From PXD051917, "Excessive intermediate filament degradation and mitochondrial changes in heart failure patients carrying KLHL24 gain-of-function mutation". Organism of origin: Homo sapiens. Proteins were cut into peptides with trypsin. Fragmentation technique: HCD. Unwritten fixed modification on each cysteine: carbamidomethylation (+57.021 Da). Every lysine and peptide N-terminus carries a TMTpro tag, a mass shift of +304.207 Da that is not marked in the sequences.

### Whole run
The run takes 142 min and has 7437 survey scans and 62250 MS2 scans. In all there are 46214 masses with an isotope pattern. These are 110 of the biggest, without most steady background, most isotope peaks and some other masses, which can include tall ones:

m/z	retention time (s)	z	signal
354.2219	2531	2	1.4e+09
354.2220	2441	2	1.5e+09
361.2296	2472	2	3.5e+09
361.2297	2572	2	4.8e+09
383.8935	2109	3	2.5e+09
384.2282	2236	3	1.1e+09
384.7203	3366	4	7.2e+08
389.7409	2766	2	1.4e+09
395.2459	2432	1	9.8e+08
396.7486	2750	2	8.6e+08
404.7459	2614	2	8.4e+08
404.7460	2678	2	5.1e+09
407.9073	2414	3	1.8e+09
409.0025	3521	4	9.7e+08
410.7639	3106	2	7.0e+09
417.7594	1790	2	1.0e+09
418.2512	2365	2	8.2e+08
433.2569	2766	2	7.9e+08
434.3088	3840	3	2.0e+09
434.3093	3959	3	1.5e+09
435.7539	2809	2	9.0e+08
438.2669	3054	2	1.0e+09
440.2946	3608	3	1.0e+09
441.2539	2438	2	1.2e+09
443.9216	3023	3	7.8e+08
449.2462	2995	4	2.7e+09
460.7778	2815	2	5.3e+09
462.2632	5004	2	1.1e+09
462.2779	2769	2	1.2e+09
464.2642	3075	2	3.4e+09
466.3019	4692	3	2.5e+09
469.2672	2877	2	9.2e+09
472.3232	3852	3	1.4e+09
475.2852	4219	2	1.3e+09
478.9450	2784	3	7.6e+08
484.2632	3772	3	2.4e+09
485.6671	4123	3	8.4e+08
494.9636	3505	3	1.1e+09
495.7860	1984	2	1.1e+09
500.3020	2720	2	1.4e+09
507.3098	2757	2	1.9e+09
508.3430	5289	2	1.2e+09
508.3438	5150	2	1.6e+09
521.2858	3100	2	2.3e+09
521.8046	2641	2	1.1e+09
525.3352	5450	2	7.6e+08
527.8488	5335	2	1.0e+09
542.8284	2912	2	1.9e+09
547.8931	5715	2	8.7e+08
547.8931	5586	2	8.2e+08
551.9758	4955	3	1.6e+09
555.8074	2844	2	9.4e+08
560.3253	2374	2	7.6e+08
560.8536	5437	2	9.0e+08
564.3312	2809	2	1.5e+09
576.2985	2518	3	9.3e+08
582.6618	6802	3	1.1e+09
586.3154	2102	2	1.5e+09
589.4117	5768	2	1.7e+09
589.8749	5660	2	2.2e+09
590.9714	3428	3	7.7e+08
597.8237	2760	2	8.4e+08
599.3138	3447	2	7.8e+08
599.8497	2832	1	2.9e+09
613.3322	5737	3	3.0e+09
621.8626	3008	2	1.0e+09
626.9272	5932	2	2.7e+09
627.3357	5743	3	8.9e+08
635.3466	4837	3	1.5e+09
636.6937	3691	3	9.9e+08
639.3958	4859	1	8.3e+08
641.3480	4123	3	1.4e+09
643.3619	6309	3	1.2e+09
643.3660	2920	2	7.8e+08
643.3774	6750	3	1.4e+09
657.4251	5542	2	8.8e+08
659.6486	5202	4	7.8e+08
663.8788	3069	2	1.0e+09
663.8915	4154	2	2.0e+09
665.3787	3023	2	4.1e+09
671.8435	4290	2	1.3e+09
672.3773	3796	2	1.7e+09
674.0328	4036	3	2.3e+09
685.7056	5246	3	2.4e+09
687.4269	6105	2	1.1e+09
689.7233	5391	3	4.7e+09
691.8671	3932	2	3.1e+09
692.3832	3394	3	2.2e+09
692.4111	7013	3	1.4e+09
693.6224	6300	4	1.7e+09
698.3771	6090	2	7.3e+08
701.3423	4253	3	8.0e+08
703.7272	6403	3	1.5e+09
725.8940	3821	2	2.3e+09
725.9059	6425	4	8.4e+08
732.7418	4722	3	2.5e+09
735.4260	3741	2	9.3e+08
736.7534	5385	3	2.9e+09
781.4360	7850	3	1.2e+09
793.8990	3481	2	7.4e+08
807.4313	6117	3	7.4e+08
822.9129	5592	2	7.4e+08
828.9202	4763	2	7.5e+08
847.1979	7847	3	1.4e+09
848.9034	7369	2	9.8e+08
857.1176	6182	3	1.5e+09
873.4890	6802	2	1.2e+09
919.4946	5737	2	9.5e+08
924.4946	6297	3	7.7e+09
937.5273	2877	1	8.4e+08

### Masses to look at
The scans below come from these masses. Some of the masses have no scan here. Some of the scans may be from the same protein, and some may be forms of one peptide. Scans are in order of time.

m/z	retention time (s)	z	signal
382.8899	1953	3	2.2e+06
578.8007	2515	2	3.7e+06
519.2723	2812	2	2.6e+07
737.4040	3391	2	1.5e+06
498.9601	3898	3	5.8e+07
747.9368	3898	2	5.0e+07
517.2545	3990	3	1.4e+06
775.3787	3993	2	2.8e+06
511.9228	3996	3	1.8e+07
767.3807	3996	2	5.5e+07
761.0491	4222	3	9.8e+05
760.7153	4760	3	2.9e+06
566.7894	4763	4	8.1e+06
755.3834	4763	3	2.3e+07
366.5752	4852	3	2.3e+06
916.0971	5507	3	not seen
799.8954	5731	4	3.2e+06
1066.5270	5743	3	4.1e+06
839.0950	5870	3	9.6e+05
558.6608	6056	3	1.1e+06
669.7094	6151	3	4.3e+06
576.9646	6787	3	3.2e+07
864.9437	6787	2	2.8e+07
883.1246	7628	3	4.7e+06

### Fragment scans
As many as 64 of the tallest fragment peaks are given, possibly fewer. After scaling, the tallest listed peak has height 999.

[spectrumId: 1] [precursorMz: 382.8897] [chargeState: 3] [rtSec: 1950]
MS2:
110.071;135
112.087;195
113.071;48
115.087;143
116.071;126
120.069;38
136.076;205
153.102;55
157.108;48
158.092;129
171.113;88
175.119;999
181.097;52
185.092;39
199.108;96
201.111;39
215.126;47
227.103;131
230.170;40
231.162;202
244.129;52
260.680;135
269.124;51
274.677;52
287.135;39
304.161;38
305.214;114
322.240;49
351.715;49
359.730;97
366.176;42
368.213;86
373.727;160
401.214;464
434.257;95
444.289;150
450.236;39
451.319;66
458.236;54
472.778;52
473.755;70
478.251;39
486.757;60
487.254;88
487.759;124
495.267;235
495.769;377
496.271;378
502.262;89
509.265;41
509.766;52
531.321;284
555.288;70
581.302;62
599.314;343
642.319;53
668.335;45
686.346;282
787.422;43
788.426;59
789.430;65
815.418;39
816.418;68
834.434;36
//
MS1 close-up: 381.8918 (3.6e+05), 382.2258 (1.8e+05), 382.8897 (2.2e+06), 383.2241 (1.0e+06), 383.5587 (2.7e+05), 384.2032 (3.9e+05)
Ions assigned: 175.119 y1 +R, 304.161 y2 +E, 401.214 y3 +P, 201.111 y3^2+, 502.262 y4 +T, 599.314 y5 +P, 686.346 y6 +S, 231.162 b1^2+ +R, 274.677 b2^2+ +S, 373.727 b4^2+ +PT, 157.108 y1-H2O, 158.092 y1-NH3, 287.135 y2-NH3, 581.302 y5-H2O, 668.335 y6-H2O, 531.321 b2-NH3, 171.113 int(PT-CO), 181.097 int(PT-H2O), 185.092 int(SP), 199.108 int(PT), 227.103 int(PE), 112.087 immonium R-NH3, 305.214 cleaved tag
Candidate: RSPTPER
Confidence in the match: very strong
From: Titin (TTN, Q8WZ42)

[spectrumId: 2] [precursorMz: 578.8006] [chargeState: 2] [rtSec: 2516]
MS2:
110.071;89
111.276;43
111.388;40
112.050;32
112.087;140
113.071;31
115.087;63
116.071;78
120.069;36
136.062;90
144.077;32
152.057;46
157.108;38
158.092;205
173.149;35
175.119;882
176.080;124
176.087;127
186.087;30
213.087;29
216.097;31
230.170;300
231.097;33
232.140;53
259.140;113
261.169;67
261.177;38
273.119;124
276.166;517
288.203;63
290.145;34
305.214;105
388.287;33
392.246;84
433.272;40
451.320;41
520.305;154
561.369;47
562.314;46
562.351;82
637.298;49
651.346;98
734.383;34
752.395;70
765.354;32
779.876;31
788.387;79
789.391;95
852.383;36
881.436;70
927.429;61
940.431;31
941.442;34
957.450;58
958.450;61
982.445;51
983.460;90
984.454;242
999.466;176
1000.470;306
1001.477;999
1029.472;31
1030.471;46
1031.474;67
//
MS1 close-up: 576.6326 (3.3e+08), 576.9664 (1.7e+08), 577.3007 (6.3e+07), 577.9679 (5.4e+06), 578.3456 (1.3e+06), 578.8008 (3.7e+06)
Ions assigned: 175.119 y1 +R, 276.166 y2 +T, 637.298 y5 +MTE, 765.354 y6 +Q, 392.246 b1 +S, 520.305 b2 +Q, 651.346 b3 +M, 752.395 b4 +T, 881.436 b5 +E, 157.108 y1-H2O, 158.092 y1-NH3, 259.140 y2-NH3, 734.383 b4-H2O, 112.087 immonium R-NH3, 305.214 cleaved tag
Candidate: SQMTETR
Confidence in the match: very strong
From: Titin (TTN, Q8WZ42)

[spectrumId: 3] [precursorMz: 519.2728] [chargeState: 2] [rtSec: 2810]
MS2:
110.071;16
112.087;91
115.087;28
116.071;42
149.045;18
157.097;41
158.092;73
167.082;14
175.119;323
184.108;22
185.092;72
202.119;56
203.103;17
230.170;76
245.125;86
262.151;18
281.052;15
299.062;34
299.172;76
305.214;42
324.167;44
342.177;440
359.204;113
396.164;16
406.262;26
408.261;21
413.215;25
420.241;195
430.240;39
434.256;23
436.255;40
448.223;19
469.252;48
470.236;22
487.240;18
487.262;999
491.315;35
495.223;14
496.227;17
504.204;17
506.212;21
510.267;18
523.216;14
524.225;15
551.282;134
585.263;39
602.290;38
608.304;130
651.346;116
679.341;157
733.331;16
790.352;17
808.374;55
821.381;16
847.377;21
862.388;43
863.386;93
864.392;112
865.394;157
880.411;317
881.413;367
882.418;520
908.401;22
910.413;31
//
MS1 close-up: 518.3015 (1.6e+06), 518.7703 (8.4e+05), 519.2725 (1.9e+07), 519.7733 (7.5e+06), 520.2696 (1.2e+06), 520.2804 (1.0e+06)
Ions assigned: 175.119 y1 +R, 262.151 y2 +S, 359.204 y3 +P, 430.240 y4 +A, 487.262 y5 +G, 602.290 y6 +D, 436.255 b1 +M, 551.282 b2 +D, 608.304 b3 +G, 679.341 b4 +A, 158.092 y1-NH3, 245.125 y2-NH3, 342.177 y3-NH3, 413.215 y4-NH3, 469.252 y5-H2O, 470.236 y5-NH3, 585.263 y6-NH3, 408.261 a1, 651.346 a4, 510.267 parent-H2O^2+, 157.097 int(PS-CO), 167.082 int(PS-H2O), 185.092 int(PS), 112.087 immonium R-NH3, 305.214 cleaved tag
Candidate: MDGAPSR
Confidence in the match: very strong
From: Polypyrimidine tract-binding protein 2 (PTBP2, Q9UKA9)

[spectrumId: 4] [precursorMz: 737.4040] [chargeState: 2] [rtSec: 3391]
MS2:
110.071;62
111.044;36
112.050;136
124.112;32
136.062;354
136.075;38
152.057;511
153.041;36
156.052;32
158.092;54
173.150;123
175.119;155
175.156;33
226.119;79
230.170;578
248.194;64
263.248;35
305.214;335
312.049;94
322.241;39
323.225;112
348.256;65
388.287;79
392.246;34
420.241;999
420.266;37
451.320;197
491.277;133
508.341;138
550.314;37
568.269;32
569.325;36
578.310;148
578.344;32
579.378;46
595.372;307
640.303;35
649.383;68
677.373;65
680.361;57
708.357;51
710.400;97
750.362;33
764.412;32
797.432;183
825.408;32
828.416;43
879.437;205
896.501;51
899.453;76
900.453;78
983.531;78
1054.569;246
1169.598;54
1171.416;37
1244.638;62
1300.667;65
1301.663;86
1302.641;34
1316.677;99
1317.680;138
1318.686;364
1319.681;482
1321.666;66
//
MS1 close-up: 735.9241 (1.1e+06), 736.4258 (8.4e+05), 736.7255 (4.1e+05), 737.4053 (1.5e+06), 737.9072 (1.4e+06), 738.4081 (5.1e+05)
Ions assigned: 451.320 y1 +K, 508.341 y2 +G, 595.372 y3 +S, 710.400 y4 +D, 797.432 y5 +S, 896.501 y6 +V, 983.531 y7 +S, 1054.569 y8 +A, 420.241 b1 +N[Deamidated], 491.277 b2 +A, 578.310 b3 +S, 677.373 b4 +V, 764.412 b5 +S, 879.437 b6 +D, 578.344 y3-NH3, 392.246 a1, 550.314 a3, 649.383 a4, 305.214 cleaved tag
Candidate: N[Deamidated]ASVSDSGK
Confidence in the match: very strong
From: Titin (TTN, Q8WZ42)

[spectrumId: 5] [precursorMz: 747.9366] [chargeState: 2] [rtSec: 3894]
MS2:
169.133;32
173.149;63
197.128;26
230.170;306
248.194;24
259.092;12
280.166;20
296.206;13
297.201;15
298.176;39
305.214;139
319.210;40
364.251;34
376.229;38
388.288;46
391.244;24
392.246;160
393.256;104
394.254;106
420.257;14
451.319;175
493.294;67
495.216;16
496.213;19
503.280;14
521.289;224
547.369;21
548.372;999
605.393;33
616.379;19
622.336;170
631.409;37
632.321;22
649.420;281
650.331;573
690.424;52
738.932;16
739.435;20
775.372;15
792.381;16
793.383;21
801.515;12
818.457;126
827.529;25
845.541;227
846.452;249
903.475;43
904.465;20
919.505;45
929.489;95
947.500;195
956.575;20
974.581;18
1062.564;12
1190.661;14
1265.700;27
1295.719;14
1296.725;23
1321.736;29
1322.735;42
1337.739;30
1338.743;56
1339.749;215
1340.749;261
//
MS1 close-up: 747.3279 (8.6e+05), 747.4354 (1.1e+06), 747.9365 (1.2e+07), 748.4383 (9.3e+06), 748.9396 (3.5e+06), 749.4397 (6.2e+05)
Ions assigned: 451.319 y1 +K, 548.372 y2 +P, 649.420 y3 +T, 845.541 y5 +PV, 974.581 y6 +E, 392.246 b1 +S, 521.289 b2 +E, 650.331 b3 +E, 846.452 b5 +PV, 947.500 b6 +T, 631.409 y3-H2O, 827.529 y5-H2O, 956.575 y6-H2O, 503.280 b2-H2O, 632.321 b3-H2O, 929.489 b6-H2O, 364.251 a1, 493.294 a2, 622.336 a3, 818.457 a5, 919.505 a6, 738.932 parent-H2O^2+, 169.133 int(PV-CO), 197.128 int(PV), 259.092 int(EE), 280.166 int(PVT-H2O), 298.176 int(PVT), 305.214 cleaved tag, 739.435 parent-H2O^2+ isotope
Candidate: SEEPVTPK
Confidence in the match: very strong
From: Titin (TTN, Q8WZ42)

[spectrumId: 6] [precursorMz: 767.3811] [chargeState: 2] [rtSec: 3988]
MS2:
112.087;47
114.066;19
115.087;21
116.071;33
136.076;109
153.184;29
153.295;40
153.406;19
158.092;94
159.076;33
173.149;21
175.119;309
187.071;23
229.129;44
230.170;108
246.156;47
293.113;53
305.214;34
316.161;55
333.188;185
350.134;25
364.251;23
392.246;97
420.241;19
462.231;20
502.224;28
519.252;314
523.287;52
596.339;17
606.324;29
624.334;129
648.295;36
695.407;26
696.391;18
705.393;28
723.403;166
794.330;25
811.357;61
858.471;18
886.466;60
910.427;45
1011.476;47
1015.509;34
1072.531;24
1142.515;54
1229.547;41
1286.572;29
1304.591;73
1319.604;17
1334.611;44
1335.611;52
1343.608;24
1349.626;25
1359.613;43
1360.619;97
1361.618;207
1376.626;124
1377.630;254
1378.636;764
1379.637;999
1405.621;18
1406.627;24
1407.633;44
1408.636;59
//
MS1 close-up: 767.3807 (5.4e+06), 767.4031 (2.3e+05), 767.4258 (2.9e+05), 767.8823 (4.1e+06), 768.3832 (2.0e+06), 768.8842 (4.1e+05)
Ions assigned: 175.119 y1 +R, 246.156 y2 +A, 333.188 y3 +S, 462.231 y4 +E, 519.252 y5 +G, 648.295 y6 +E, 811.357 y7 +Y, 910.427 y8 +V, 1011.476 y9 +T, 1142.515 y10 +M, 392.246 b1 +S, 523.287 b2 +M, 624.334 b3 +T, 723.403 b4 +V, 886.466 b5 +Y, 1015.509 b6 +E, 1072.531 b7 +G, 158.092 y1-NH3, 229.129 y2-NH3, 316.161 y3-NH3, 502.224 y5-NH3, 794.330 y7-NH3, 606.324 b3-H2O, 705.393 b4-H2O, 364.251 a1, 596.339 a3, 695.407 a4, 858.471 a5, 350.134 int(YEG), 112.087 immonium R-NH3, 136.076 immonium Y, 305.214 cleaved tag
Candidate: SMTVYEGESAR
Confidence in the match: very strong
From: Titin (TTN, Q8WZ42)

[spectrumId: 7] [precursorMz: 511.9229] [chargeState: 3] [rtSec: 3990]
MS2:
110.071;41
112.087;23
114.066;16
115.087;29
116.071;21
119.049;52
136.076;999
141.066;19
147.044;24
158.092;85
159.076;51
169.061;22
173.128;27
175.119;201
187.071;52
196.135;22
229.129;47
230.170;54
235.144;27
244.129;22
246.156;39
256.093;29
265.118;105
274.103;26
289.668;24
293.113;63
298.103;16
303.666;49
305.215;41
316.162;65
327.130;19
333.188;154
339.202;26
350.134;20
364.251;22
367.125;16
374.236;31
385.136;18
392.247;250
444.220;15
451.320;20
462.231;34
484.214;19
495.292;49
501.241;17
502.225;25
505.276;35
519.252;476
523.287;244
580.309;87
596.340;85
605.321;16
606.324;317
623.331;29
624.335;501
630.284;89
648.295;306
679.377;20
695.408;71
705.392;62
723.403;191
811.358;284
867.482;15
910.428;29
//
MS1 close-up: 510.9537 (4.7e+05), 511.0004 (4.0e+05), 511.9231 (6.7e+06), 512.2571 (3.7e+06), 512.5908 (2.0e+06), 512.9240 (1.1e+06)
The same neutral mass as scan 6, in a different charge state and at about the same time. The peaks in common include that scan's y1, y2, y3, y4, y5, y6, y7 and y8.
Ions assigned: 175.119 y1 +R, 246.156 y2 +A, 333.188 y3 +S, 462.231 y4 +E, 519.252 y5 +G, 648.295 y6 +E, 811.358 y7 +Y, 910.428 y8 +V, 392.247 b1 +S, 523.287 b2 +M, 624.335 b3 +T, 723.403 b4 +V, 158.092 y1-NH3, 229.129 y2-NH3, 316.162 y3-NH3, 444.220 y4-H2O, 501.241 y5-H2O, 502.225 y5-NH3, 630.284 y6-H2O, 505.276 b2-H2O, 606.324 b3-H2O, 705.392 b4-H2O, 364.251 a1, 495.292 a2, 596.340 a3, 695.408 a4, 141.066 int(SA-H2O), 159.076 int(SA), 169.061 int(EG-H2O), 187.071 int(EG), 256.093 int(GES-H2O), 265.118 int(YE-CO), 274.103 int(GES), 293.113 int(YE), 350.134 int(YEG), 112.087 immonium R-NH3, 136.076 immonium Y, 305.215 cleaved tag
Candidate: SMTVYEGESAR
Confidence in the match: very strong
From: Titin (TTN, Q8WZ42)

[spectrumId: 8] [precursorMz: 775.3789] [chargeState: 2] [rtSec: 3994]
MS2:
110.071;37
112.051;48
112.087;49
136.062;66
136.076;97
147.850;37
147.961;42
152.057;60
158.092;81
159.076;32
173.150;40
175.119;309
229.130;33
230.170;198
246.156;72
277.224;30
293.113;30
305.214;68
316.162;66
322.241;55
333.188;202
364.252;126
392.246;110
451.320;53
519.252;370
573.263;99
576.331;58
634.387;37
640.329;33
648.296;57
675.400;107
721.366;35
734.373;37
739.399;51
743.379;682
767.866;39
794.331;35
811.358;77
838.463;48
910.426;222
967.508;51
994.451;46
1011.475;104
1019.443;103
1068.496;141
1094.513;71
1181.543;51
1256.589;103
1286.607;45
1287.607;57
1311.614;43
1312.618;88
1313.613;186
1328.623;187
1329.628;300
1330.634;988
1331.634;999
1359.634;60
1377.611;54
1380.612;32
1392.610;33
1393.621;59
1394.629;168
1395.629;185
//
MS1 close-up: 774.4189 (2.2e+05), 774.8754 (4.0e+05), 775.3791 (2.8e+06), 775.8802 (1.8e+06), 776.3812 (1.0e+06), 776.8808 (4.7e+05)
Compared with scan 6, the neutral mass is about 16.00 Da heavier. Shared peaks include that scan's y1, y2, y3, y5, y6, y7, y8 and y9. Moved by the same mass: that scan's b3 to 640.329, b4 to 739.399.
Ions assigned: 175.119 y1 +R, 246.156 y2 +A, 333.188 y3 +S, 519.252 y5 +GE, 648.296 y6 +E, 811.358 y7 +Y, 910.426 y8 +V, 1011.475 y9 +T, 392.246 b1 +S, 640.329 b3 +M[Oxidation]T, 739.399 b4 +V, 158.092 y1-NH3, 229.130 y2-NH3, 316.162 y3-NH3, 794.331 y7-NH3, 994.451 y9-NH3, 1094.513 y10-CH4SO, 576.331 b3-CH4SO, 675.400 b4-CH4SO, 838.463 b5-CH4SO, 967.508 b6-CH4SO, 364.252 a1, 743.379 parent-CH4SO^2+, 112.087 immonium R-NH3, 136.076 immonium Y, 305.214 cleaved tag
Candidate: SM[Oxidation]TVYEGESAR
Confidence in the match: very strong
From: Titin (TTN, Q8WZ42)

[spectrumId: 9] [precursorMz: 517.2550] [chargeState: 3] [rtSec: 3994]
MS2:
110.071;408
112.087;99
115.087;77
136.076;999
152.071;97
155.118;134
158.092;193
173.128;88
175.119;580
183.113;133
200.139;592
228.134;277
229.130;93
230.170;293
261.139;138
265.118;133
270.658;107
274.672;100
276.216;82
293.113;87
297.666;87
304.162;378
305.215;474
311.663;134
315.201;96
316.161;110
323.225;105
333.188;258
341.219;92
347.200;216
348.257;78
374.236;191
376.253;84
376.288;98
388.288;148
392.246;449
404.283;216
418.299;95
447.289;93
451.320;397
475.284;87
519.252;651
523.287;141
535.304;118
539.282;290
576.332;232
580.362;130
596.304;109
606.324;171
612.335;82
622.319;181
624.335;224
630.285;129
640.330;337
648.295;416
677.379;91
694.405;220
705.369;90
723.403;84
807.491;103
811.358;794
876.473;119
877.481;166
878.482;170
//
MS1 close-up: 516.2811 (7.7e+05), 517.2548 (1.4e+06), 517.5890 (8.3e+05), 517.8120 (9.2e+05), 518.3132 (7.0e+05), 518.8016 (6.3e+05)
The same neutral mass as scan 8, in a different charge state and at about the same time. The peaks in common include scan 8's b1, b3, y1, y3, y5, y6 and y7.
Ions assigned: 175.119 y1 +R, 333.188 y3 +SA, 519.252 y5 +GE, 648.295 y6 +E, 811.358 y7 +Y, 392.246 b1 +S, 539.282 b2 +M[Oxidation], 640.330 b3 +T, 158.092 y1-NH3, 229.130 y2-NH3, 316.161 y3-NH3, 630.285 y6-H2O, 475.284 b2-CH4SO, 576.332 b3-CH4SO, 622.319 b3-H2O, 612.335 a3, 265.118 int(YE-CO), 293.113 int(YE), 112.087 immonium R-NH3, 136.076 immonium Y, 305.215 cleaved tag
Candidate: SM[Oxidation]TVYEGESAR
Confidence in the match: very strong
From: Titin (TTN, Q8WZ42)

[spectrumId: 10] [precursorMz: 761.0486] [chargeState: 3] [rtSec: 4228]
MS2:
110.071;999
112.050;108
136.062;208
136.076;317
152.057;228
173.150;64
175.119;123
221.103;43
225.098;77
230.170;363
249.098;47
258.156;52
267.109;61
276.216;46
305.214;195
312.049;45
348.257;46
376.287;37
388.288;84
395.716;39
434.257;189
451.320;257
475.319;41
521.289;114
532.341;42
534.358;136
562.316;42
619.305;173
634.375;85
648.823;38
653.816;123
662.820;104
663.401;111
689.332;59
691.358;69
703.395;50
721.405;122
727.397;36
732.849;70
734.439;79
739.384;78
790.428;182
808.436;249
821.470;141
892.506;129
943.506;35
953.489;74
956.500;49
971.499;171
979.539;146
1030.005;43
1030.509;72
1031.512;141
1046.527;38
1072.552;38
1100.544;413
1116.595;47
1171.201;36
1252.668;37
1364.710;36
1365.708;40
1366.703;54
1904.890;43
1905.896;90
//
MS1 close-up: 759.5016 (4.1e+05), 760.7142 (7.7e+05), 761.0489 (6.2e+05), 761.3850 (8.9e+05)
Ions assigned: 451.320 y1 +K, 727.397 y3 +EM[Oxidation], 956.500 y6 +ASA, 434.257 b1 +E, 521.289 b2 +S, 634.375 b3 +L, 721.405 b4 +S, 808.436 b5 +S, 971.499 b6 +Y, 1100.544 b7 +E, 619.305 b8^2+ +H, 662.820 b9^2+ +S, 534.358 y2-CH4SO, 663.401 y3-CH4SO, 734.439 y4-CH4SO, 821.470 y5-CH4SO, 892.506 y6-CH4SO, 979.539 y7-CH4SO, 1116.595 y8-CH4SO, 703.395 b4-H2O, 790.428 b5-H2O, 953.489 b6-H2O, 653.816 b9-H2O^2+, 689.332 b10-H2O^2+, 732.849 b11-H2O^2+, 943.506 a6, 1072.552 a7, 739.384 parent-CH4SO^3+, 225.098 int(HS), 249.098 int(EH-H2O), 267.109 int(EH), 110.071 immonium H, 136.076 immonium Y, 305.214 cleaved tag
Candidate: ESLSSYEHSASAEM[Oxidation]K as its M+1 isotope
Confidence in the match: very strong
From: Titin (TTN, Q8WZ42)

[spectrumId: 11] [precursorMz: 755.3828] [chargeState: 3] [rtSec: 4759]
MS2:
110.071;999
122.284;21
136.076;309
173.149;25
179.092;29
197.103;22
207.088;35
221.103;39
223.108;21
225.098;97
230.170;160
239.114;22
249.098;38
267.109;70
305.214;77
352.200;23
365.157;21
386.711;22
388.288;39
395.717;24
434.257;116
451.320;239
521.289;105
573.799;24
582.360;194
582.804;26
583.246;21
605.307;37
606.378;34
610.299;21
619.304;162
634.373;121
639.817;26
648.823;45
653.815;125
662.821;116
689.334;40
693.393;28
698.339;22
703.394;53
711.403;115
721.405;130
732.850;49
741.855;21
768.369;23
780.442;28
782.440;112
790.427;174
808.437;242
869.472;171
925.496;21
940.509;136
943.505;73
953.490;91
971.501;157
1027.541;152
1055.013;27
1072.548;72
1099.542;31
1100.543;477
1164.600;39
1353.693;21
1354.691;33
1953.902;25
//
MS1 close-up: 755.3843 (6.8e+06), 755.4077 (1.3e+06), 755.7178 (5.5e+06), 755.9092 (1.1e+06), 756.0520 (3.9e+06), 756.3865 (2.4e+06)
Ions assigned: 451.320 y1 +K, 582.360 y2 +M, 711.403 y3 +E, 782.440 y4 +A, 869.472 y5 +S, 940.509 y6 +A, 1027.541 y7 +S, 1164.600 y8 +H, 582.804 y8^2+, 434.257 b1 +E, 521.289 b2 +S, 634.373 b3 +L, 721.405 b4 +S, 808.437 b5 +S, 971.501 b6 +Y, 1100.543 b7 +E, 619.304 b8^2+ +H, 662.821 b9^2+ +S, 698.339 b10^2+ +A, 741.855 b11^2+ +S, 693.393 y3-H2O, 573.799 y8-H2O^2+, 703.394 b4-H2O, 790.427 b5-H2O, 953.490 b6-H2O, 610.299 b8-H2O^2+, 653.815 b9-H2O^2+, 689.334 b10-H2O^2+, 732.850 b11-H2O^2+, 768.369 b12-H2O^2+, 606.378 a3, 780.442 a5, 943.505 a6, 1072.548 a7, 197.103 int(HS-CO), 207.088 int(HS-H2O), 225.098 int(HS), 239.114 int(EH-CO), 249.098 int(EH-H2O), 267.109 int(EH), 110.071 immonium H, 136.076 immonium Y, 305.214 cleaved tag
Candidate: ESLSSYEHSASAEMK
Confidence in the match: very strong
From: Titin (TTN, Q8WZ42)

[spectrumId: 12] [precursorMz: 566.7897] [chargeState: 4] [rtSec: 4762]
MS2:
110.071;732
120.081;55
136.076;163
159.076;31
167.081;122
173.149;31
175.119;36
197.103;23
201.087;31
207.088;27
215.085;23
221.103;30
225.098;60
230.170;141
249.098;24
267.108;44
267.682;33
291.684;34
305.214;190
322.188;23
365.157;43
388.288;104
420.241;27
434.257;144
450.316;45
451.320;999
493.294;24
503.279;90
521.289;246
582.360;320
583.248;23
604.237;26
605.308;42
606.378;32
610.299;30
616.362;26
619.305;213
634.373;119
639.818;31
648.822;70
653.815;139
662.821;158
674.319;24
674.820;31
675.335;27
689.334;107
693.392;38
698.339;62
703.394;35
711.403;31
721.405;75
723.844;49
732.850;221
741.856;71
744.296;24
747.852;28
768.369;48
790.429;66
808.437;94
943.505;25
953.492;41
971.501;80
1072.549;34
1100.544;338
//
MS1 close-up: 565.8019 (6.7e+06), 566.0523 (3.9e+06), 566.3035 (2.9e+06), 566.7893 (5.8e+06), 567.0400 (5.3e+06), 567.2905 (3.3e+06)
The same neutral mass as scan 11, at another charge and at about the same time. Recurring here: scan 11's b7, b8^2+, b9^2+, b10^2+, b11^2+, y1, y2 and y3.
Ions assigned: 451.320 y1 +K, 582.360 y2 +M, 291.684 y2^2+, 711.403 y3 +E, 434.257 b1 +E, 521.289 b2 +S, 634.373 b3 +L, 721.405 b4 +S, 808.437 b5 +S, 971.501 b6 +Y, 1100.544 b7 +E, 619.305 b8^2+ +H, 662.821 b9^2+ +S, 698.339 b10^2+ +A, 741.856 b11^2+ +S, 693.392 y3-H2O, 503.279 b2-H2O, 616.362 b3-H2O, 703.394 b4-H2O, 790.429 b5-H2O, 953.492 b6-H2O, 610.299 b8-H2O^2+, 653.815 b9-H2O^2+, 689.334 b10-H2O^2+, 732.850 b11-H2O^2+, 768.369 b12-H2O^2+, 493.294 a2, 606.378 a3, 943.505 a6, 1072.549 a7, 159.076 int(SA), 197.103 int(HS-CO), 201.087 int(AE), 207.088 int(HS-H2O), 225.098 int(HS), 249.098 int(EH-H2O), 267.108 int(EH), 110.071 immonium H, 136.076 immonium Y, 305.214 cleaved tag
Candidate: ESLSSYEHSASAEMK
Confidence in the match: very strong
From: Titin (TTN, Q8WZ42)

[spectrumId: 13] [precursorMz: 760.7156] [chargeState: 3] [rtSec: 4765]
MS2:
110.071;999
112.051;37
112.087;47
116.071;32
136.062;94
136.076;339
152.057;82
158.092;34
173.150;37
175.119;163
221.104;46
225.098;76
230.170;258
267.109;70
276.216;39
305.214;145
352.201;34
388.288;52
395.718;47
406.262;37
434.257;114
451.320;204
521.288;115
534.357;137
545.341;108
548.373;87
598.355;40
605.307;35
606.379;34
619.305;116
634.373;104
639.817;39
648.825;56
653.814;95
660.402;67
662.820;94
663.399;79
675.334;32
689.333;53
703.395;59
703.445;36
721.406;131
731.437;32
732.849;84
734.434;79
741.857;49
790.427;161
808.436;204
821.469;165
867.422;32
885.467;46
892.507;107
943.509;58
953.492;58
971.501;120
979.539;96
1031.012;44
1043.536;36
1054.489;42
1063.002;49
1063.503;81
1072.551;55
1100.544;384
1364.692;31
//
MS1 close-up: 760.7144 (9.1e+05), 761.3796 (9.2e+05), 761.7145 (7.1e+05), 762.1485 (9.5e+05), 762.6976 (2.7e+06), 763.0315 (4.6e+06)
Compared with scan 12, the neutral mass is about 16.00 Da heavier. Shared peaks include that scan's b4, b5, b6, b7, b8^2+, b9^2+, b11^2+ and y1. Shifted by that mass: scan 12's y2 to 598.355.
Ions assigned: 451.320 y1 +K, 598.355 y2 +M[Oxidation], 885.467 y5 +SAE, 1043.536 y7 +SA, 434.257 b1 +E, 521.288 b2 +S, 634.373 b3 +L, 721.406 b4 +S, 808.436 b5 +S, 971.501 b6 +Y, 1100.544 b7 +E, 619.305 b8^2+ +H, 662.820 b9^2+ +S, 741.857 b11^2+ +AS, 534.357 y2-CH4SO, 663.399 y3-CH4SO, 734.434 y4-CH4SO, 821.469 y5-CH4SO, 892.507 y6-CH4SO, 979.539 y7-CH4SO, 703.395 b4-H2O, 790.427 b5-H2O, 953.492 b6-H2O, 653.814 b9-H2O^2+, 689.333 b10-H2O^2+, 732.849 b11-H2O^2+, 406.262 a1, 606.379 a3, 943.509 a6, 1072.551 a7, 225.098 int(HS), 267.109 int(EH), 110.071 immonium H, 136.076 immonium Y, 305.214 cleaved tag
Candidate: ESLSSYEHSASAEM[Oxidation]K
Confidence in the match: very strong
From: Titin (TTN, Q8WZ42)

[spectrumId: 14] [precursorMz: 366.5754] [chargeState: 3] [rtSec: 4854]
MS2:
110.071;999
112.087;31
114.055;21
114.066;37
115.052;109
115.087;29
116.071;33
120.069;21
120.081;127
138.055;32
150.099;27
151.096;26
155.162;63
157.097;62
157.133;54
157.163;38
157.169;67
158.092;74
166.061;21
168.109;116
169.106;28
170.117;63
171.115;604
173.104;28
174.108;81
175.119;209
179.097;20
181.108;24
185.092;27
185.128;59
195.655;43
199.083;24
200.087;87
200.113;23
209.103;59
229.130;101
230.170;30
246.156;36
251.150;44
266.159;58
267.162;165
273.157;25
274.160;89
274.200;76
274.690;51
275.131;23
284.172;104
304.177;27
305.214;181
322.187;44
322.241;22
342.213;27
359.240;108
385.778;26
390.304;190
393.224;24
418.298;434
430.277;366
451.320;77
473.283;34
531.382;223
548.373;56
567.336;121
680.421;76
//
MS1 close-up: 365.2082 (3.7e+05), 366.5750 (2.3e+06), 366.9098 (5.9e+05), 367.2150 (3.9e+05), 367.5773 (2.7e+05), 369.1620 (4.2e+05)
Ions assigned: 175.119 y1 +R, 246.156 y2 +A, 359.240 y3 +L, 430.277 y4 +A, 567.336 y5 +H, 284.172 y5^2+, 680.421 y6 +L, 418.298 b1 +L, 531.382 b2 +L, 158.092 y1-NH3, 229.130 y2-NH3, 342.213 y3-NH3, 390.304 a1, 157.133 int(AL-CO), 181.108 int(HA-CO), 185.128 int(AL), 209.103 int(HA), 251.150 int(LH), 322.187 int(LHA), 393.224 int(HALA), 110.071 immonium H, 112.087 immonium R-NH3, 305.214 cleaved tag
Candidate: LLHALAR
Confidence in the match: weak
Other candidates: ILHALAR - very weak; LLHAIAR - very weak
From: Transportin-3 (TNPO3, Q9Y5L0) (or a close relative)

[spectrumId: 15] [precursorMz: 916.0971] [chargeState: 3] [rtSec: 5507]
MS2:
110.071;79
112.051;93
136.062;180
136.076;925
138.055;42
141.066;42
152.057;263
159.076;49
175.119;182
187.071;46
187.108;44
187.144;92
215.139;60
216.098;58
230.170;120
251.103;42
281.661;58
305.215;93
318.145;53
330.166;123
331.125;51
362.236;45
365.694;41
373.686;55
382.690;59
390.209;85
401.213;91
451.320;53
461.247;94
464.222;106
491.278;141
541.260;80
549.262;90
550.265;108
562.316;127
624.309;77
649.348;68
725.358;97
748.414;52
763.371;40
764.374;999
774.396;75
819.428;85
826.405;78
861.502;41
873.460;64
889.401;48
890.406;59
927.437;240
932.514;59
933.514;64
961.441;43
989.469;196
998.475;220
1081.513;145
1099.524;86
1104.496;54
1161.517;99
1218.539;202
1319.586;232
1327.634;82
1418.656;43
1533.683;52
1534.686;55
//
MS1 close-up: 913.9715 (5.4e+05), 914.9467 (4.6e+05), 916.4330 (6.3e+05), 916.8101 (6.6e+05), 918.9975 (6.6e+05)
Ions assigned: 175.119 y1 +R, 390.209 y3 +SQ, 461.247 y4 +A, 624.309 y5 +Y, 725.358 y6 +T, 826.405 y7 +T, 989.469 y8 +Y, 1104.496 y9 +D, 1161.517 y10 +G, 1218.539 y11 +G, 1319.586 y12 +T, 1418.656 y13 +V, 1533.683 y14 +D, 362.236 b1 +G, 491.278 b2 +E, 562.316 b3 +A, 649.348 b4 +S, 764.374 b5 +D, 927.437 b6 +Y, 998.475 b7 +A, 1099.524 b8 +T, 1327.634 b10 +LD, 1081.513 b8-H2O, 141.066 int(AS-H2O), 159.076 int(AS), 187.144 int(TL-CO), 215.139 int(TL), 216.098 int(SQ), 330.166 int(TLD), 331.125 int(TGGD), 136.076 immonium Y, 305.215 cleaved tag, 1534.686 y14 isotope
Candidate: GEASDYATLDVTGGDYTTYASQR as its M+1 isotope
Confidence in the match: very strong
From: Titin (TTN, Q8WZ42)

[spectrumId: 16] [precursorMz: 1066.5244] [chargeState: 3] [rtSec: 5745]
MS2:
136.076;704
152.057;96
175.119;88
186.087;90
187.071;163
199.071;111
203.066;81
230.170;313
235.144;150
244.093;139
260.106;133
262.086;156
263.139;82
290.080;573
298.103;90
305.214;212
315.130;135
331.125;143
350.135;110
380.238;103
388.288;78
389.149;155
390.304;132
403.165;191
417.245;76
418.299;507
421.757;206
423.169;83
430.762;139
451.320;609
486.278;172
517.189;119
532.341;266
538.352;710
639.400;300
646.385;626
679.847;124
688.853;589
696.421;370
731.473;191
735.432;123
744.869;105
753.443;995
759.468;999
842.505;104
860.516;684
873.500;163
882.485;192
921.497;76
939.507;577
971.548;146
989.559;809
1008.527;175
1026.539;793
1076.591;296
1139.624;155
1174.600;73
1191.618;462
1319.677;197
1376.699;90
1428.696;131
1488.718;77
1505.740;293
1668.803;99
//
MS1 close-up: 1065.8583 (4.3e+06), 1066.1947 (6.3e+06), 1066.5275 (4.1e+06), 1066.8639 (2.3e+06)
Ions assigned: 451.320 y1 +K, 538.352 y2 +S, 639.400 y3 +T, 696.421 y4 +G, 753.443 y5 +G, 882.485 y6 +E, 939.507 y7 +G, 1026.539 y8 +S, 1139.624 y9 +I, 1428.696 y11 +CE, 418.299 b1 +I, 532.341 b2 +N, 646.385 b3 +N, 759.468 b4 +L, 860.516 b5 +T, 989.559 b6 +E, 1076.591 b7 +S, 1191.618 b8 +D, 1319.677 b9 +Q, 1376.699 b10 +G, 1505.740 b11 +E, 1668.803 b12 +Y, 735.432 y5-H2O, 921.497 y7-H2O, 1008.527 y8-H2O, 842.505 b5-H2O, 971.548 b6-H2O, 1174.600 b8-NH3, 1488.718 b11-NH3, 390.304 a1, 731.473 a4, 186.087 int(QG), 187.071 int(GE), 203.066 int(SD), 235.144 int(YV-CO), 244.093 int(DQ), 260.106 int(VC), 262.086 int(CE-CO), 263.139 int(YV), 290.080 int(CE), 315.130 int(QGE), 331.125 int(SDQ), 350.135 int(GEY), 389.149 int(VCE), 403.165 int(CEI), 423.169 int(YVC), 136.076 immonium Y, 305.214 cleaved tag
Candidate: INNLTESDQGEYVCEISGEGGTSK as its M+2 isotope
Confidence in the match: very strong
From: Titin (TTN, Q8WZ42)

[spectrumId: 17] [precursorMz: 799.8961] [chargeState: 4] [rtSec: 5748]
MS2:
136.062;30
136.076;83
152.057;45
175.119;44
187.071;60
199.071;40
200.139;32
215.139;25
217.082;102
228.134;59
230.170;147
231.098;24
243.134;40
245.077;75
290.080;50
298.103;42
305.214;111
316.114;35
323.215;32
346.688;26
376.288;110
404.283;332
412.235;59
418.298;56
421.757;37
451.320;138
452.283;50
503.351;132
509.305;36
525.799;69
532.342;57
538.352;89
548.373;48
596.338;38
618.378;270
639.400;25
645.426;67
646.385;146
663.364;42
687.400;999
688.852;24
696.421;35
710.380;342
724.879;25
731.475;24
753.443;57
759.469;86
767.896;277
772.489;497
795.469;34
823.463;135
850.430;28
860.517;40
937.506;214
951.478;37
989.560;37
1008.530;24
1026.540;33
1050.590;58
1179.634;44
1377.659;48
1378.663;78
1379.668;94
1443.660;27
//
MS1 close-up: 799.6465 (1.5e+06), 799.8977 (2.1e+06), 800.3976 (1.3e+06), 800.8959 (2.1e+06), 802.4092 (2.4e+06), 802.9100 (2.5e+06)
Ions assigned: 451.320 y1 +K, 538.352 y2 +S, 639.400 y3 +T, 696.421 y4 +G, 753.443 y5 +G, 1026.540 y8 +SGE, 418.298 b1 +I, 532.342 b2 +N, 646.385 b3 +N, 759.469 b4 +L, 860.517 b5 +T, 989.560 b6 +E, 1008.530 y8-H2O, 731.475 a4, 136.076 immonium Y, 305.214 cleaved tag
Candidate: INNLTESDQGEYVCEISGEGGTSK as its M+1 isotope
Confidence in the match: very strong
From: Titin (TTN, Q8WZ42)

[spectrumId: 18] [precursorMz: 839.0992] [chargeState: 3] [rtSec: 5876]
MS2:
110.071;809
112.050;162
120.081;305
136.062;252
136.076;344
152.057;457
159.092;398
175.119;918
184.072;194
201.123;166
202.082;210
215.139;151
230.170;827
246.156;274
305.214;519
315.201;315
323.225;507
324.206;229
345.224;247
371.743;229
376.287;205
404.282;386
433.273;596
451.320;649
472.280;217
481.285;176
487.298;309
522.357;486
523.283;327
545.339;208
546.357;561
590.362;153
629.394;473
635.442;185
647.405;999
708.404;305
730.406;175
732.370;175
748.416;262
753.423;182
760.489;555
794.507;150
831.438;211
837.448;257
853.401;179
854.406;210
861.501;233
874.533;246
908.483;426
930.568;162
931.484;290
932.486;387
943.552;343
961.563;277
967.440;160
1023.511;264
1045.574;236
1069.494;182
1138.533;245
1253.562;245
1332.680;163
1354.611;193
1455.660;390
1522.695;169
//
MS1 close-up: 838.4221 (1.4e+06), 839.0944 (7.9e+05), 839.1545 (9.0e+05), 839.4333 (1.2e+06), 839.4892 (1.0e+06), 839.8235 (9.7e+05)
Ions assigned: 175.119 y1 +R, 246.156 y2 +A, 345.224 y3 +V, 545.339 y5 +TV, 708.404 y6 +Y, 837.448 y7 +E, 908.483 y8 +A, 1023.511 y9 +D, 1138.533 y10 +D, 1253.562 y11 +D, 1354.611 y12 +T, 1455.660 y13 +T, 433.273 b1 +Q, 546.357 b2 +L, 647.405 b3 +T, 760.489 b4 +I, 874.533 b5 +N, 961.563 b6 +S, 629.394 b3-H2O, 943.552 b6-H2O, 184.072 int(NS-H2O), 201.123 int(VT), 202.082 int(NS), 215.139 int(LT), 136.076 immonium Y, 305.214 cleaved tag
Candidate: QLTINSVTTDDDAEYTVVAR
Confidence in the match: very strong
From: Titin (TTN, Q8WZ42)

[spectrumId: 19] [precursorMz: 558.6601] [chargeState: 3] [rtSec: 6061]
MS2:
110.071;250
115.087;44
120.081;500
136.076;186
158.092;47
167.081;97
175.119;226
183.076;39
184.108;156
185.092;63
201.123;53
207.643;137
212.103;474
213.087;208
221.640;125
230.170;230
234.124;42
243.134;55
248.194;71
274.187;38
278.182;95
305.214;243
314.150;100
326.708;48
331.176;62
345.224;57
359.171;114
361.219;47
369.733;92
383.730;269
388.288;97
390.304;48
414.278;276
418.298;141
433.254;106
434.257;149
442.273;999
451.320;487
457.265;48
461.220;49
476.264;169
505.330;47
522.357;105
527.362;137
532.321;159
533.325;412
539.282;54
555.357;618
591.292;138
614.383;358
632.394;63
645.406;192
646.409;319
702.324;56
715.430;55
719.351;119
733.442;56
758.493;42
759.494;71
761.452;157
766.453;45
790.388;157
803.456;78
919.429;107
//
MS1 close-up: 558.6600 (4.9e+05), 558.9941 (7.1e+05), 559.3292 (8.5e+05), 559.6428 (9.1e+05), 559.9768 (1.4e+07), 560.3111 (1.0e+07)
Ions assigned: 451.320 y1 +K, 614.383 y2 +Y, 761.452 y3 +F, 442.273 b1 +H, 221.640 b1^2+, 555.357 b2 +L, 278.182 b2^2+, 326.708 b3^2+ +P, 766.453 b4 +N, 383.730 b4^2+, 457.265 b5^2+ +F, 414.278 a1, 527.362 a2, 184.108 int(PN-CO), 212.103 int(PN), 359.171 int(PNF), 110.071 immonium H, 120.081 immonium F, 136.076 immonium Y, 305.214 cleaved tag
Candidate: HLPNFFYK
Confidence in the match: very strong
From: tRNA (guanine-N(7)-)-methyltransferase (METTL1, Q9UBP6)

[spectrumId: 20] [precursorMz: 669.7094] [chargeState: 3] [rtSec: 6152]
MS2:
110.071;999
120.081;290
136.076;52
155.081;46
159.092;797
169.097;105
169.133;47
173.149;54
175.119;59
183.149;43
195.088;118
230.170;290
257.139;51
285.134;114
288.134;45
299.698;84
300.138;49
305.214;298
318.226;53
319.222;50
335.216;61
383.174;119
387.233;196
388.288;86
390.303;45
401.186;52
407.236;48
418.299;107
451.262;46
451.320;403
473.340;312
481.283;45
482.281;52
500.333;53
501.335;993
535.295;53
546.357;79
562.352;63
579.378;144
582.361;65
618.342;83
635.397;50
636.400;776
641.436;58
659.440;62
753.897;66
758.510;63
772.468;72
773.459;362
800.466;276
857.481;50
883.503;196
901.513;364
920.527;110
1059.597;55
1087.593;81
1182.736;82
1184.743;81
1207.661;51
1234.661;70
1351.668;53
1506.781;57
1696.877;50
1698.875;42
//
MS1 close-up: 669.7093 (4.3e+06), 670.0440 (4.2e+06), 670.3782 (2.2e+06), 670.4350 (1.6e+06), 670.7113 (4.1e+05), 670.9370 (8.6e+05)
Ions assigned: 451.320 y1 +K, 579.378 y2 +Q, 636.400 y3 +G, 773.459 y4 +H, 387.233 y4^2+, 920.527 y5 +F, 1207.661 y7 +TW, 1506.781 y10 +PAM, 753.897 y10^2+, 501.335 b2 +PV, 800.466 b5 +PAM, 901.513 b6 +T, 1087.593 b7 +W, 1234.661 b8 +F, 562.352 y2-NH3, 883.503 b6-H2O, 473.340 a2, 772.468 a5, 1059.597 a7, 169.097 int(PA), 195.088 int(HG), 257.139 int(FH-CO), 285.134 int(FH), 288.134 int(TW), 300.138 int(PAM), 401.186 int(PAMT), 110.071 immonium H, 120.081 immonium F, 159.092 immonium W, 305.214 cleaved tag
Candidate: PVPAMTWFHGQK
Confidence in the match: very strong
From: Titin (TTN, Q8WZ42)

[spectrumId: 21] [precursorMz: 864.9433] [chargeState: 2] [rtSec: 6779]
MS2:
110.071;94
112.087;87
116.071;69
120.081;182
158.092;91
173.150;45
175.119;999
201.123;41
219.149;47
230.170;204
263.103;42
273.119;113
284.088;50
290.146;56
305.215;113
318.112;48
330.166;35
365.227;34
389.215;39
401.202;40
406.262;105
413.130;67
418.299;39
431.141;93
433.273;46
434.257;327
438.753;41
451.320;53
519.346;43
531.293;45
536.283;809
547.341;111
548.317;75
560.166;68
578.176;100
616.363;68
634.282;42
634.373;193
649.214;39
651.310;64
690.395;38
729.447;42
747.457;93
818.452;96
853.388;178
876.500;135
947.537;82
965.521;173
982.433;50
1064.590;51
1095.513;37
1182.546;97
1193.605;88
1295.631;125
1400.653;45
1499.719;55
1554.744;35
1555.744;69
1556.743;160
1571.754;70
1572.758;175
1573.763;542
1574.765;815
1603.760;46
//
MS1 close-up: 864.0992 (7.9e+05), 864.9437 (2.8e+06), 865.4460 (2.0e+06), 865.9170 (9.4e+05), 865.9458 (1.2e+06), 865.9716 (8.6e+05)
Ions assigned: 175.119 y1 +R, 290.146 y2 +D, 389.215 y3 +V, 536.283 y4 +F, 651.310 y5 +D, 853.388 y7 +AM, 982.433 y8 +E, 1095.513 y9 +I, 1182.546 y10 +S, 1295.631 y11 +I, 434.257 b1 +E, 547.341 b2 +I, 634.373 b3 +S, 747.457 b4 +I, 876.500 b5 +E, 947.537 b6 +A, 1193.605 b8 +MD, 158.092 y1-NH3, 273.119 y2-NH3, 634.282 y5-NH3, 616.363 b3-H2O, 729.447 b4-H2O, 406.262 a1, 519.346 a2, 201.123 int(IS), 263.103 int(DF), 318.112 int(AMD), 330.166 int(SIE), 401.202 int(SIEA), 112.087 immonium R-NH3, 120.081 immonium F, 305.215 cleaved tag
Candidate: EISIEAMDFVDR
Confidence in the match: very strong
From: Titin (TTN, Q8WZ42)

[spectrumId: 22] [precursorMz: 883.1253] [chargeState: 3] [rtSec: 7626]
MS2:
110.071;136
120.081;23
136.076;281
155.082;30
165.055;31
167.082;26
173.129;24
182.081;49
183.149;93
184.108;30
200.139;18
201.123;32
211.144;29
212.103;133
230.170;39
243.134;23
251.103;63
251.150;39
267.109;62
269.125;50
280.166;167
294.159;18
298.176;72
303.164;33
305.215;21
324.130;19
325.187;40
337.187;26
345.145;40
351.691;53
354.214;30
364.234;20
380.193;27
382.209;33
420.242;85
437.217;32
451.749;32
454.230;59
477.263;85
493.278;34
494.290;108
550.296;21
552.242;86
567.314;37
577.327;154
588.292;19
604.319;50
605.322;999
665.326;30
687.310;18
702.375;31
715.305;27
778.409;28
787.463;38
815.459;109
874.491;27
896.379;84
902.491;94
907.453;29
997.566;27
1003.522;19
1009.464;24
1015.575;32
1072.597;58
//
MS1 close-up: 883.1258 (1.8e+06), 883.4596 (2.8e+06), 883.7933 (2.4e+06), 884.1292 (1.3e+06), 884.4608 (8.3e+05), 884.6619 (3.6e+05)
Ions assigned: 182.081 y1 +Y, 345.145 y2 +Y, 896.379 y7, 1009.464 y8 +I, 420.242 b1 +D, 477.263 b2 +G, 605.322 b3 +Q, 702.375 b4 +P, 815.459 b5 +L, 902.491 b6 +S, 1015.575 b7 +L, 1072.597 b8 +G, 588.292 b3-NH3, 997.566 b7-H2O, 577.327 a3, 787.463 a5, 874.491 a6, 155.082 int(GP), 173.129 int(LS-CO), 183.149 int(PL-CO), 184.108 int(PN-CO), 201.123 int(LS), 211.144 int(PL), 212.103 int(PN), 243.134 int(IE), 251.150 int(IH), 267.109 int(HE), 269.125 int(GPN), 280.166 int(PLS-H2O), 298.176 int(PLS), 324.130 int(HEG), 325.187 int(PNI), 364.234 int(IIH), 380.193 int(IHE), 382.209 int(LGPN), 437.217 int(IHEG), 454.230 int(PNIE), 493.278 int(EIIH), 567.314 int(PNIEI), 110.071 immonium H, 136.076 immonium Y, 305.215 cleaved tag
Candidate: DGQPLSLGPNIEIIHEGLDYY
Confidence in the match: very strong
From: Titin (TTN, Q8WZ42)

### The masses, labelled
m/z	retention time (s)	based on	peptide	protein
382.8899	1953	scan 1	RSPTPER	TTN
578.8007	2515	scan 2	SQMTETR	TTN
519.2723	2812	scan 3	MDGAPSR	PTBP2
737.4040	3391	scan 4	N[Deamidated]ASVSDSGK	TTN
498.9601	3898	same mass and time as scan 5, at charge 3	SEEPVTPK	TTN
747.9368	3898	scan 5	SEEPVTPK	TTN
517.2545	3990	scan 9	SM[Oxidation]TVYEGESAR	TTN
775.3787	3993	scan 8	SM[Oxidation]TVYEGESAR	TTN
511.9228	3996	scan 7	SMTVYEGESAR	TTN
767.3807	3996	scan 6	SMTVYEGESAR	TTN
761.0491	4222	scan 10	ESLSSYEHSASAEM[Oxidation]K as its M+1 isotope	TTN
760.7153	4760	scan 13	ESLSSYEHSASAEM[Oxidation]K	TTN
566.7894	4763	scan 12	ESLSSYEHSASAEMK	TTN
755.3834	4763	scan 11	ESLSSYEHSASAEMK	TTN
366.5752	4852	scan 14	LLHALAR (I or L uncertain)	TNPO3 (or a close relative)
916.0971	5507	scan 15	GEASDYATLDVTGGDYTTYASQR as its M+1 isotope	TTN
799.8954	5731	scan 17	INNLTESDQGEYVCEISGEGGTSK as its M+1 isotope	TTN
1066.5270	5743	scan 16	INNLTESDQGEYVCEISGEGGTSK as its M+2 isotope	TTN
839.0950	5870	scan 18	QLTINSVTTDDDAEYTVVAR	TTN
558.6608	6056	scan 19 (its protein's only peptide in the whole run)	HLPNFFYK	METTL1 (rests on one peptide)
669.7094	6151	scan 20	PVPAMTWFHGQK	TTN
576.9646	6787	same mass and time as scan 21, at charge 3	EISIEAMDFVDR	TTN
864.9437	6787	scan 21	EISIEAMDFVDR	TTN
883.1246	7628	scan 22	DGQPLSLGPNIEIIHEGLDYY	TTN

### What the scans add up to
- Scans 1, 2, 4, 5, 6, 7, 8, 9, 10, 11, 12, 13, 15, 16, 17, 18, 20, 21 and 22: 12 peptides of Titin (TTN, Q8WZ42). These scans cover residues 31243-31250, 31583-31594, 32400-32411, 32676-32695, 32758-32778, 33234-33240, 33380-33402, 33443-33464, 33496-33506, 33705-33728 and 34122-34130 of its 34350 residues.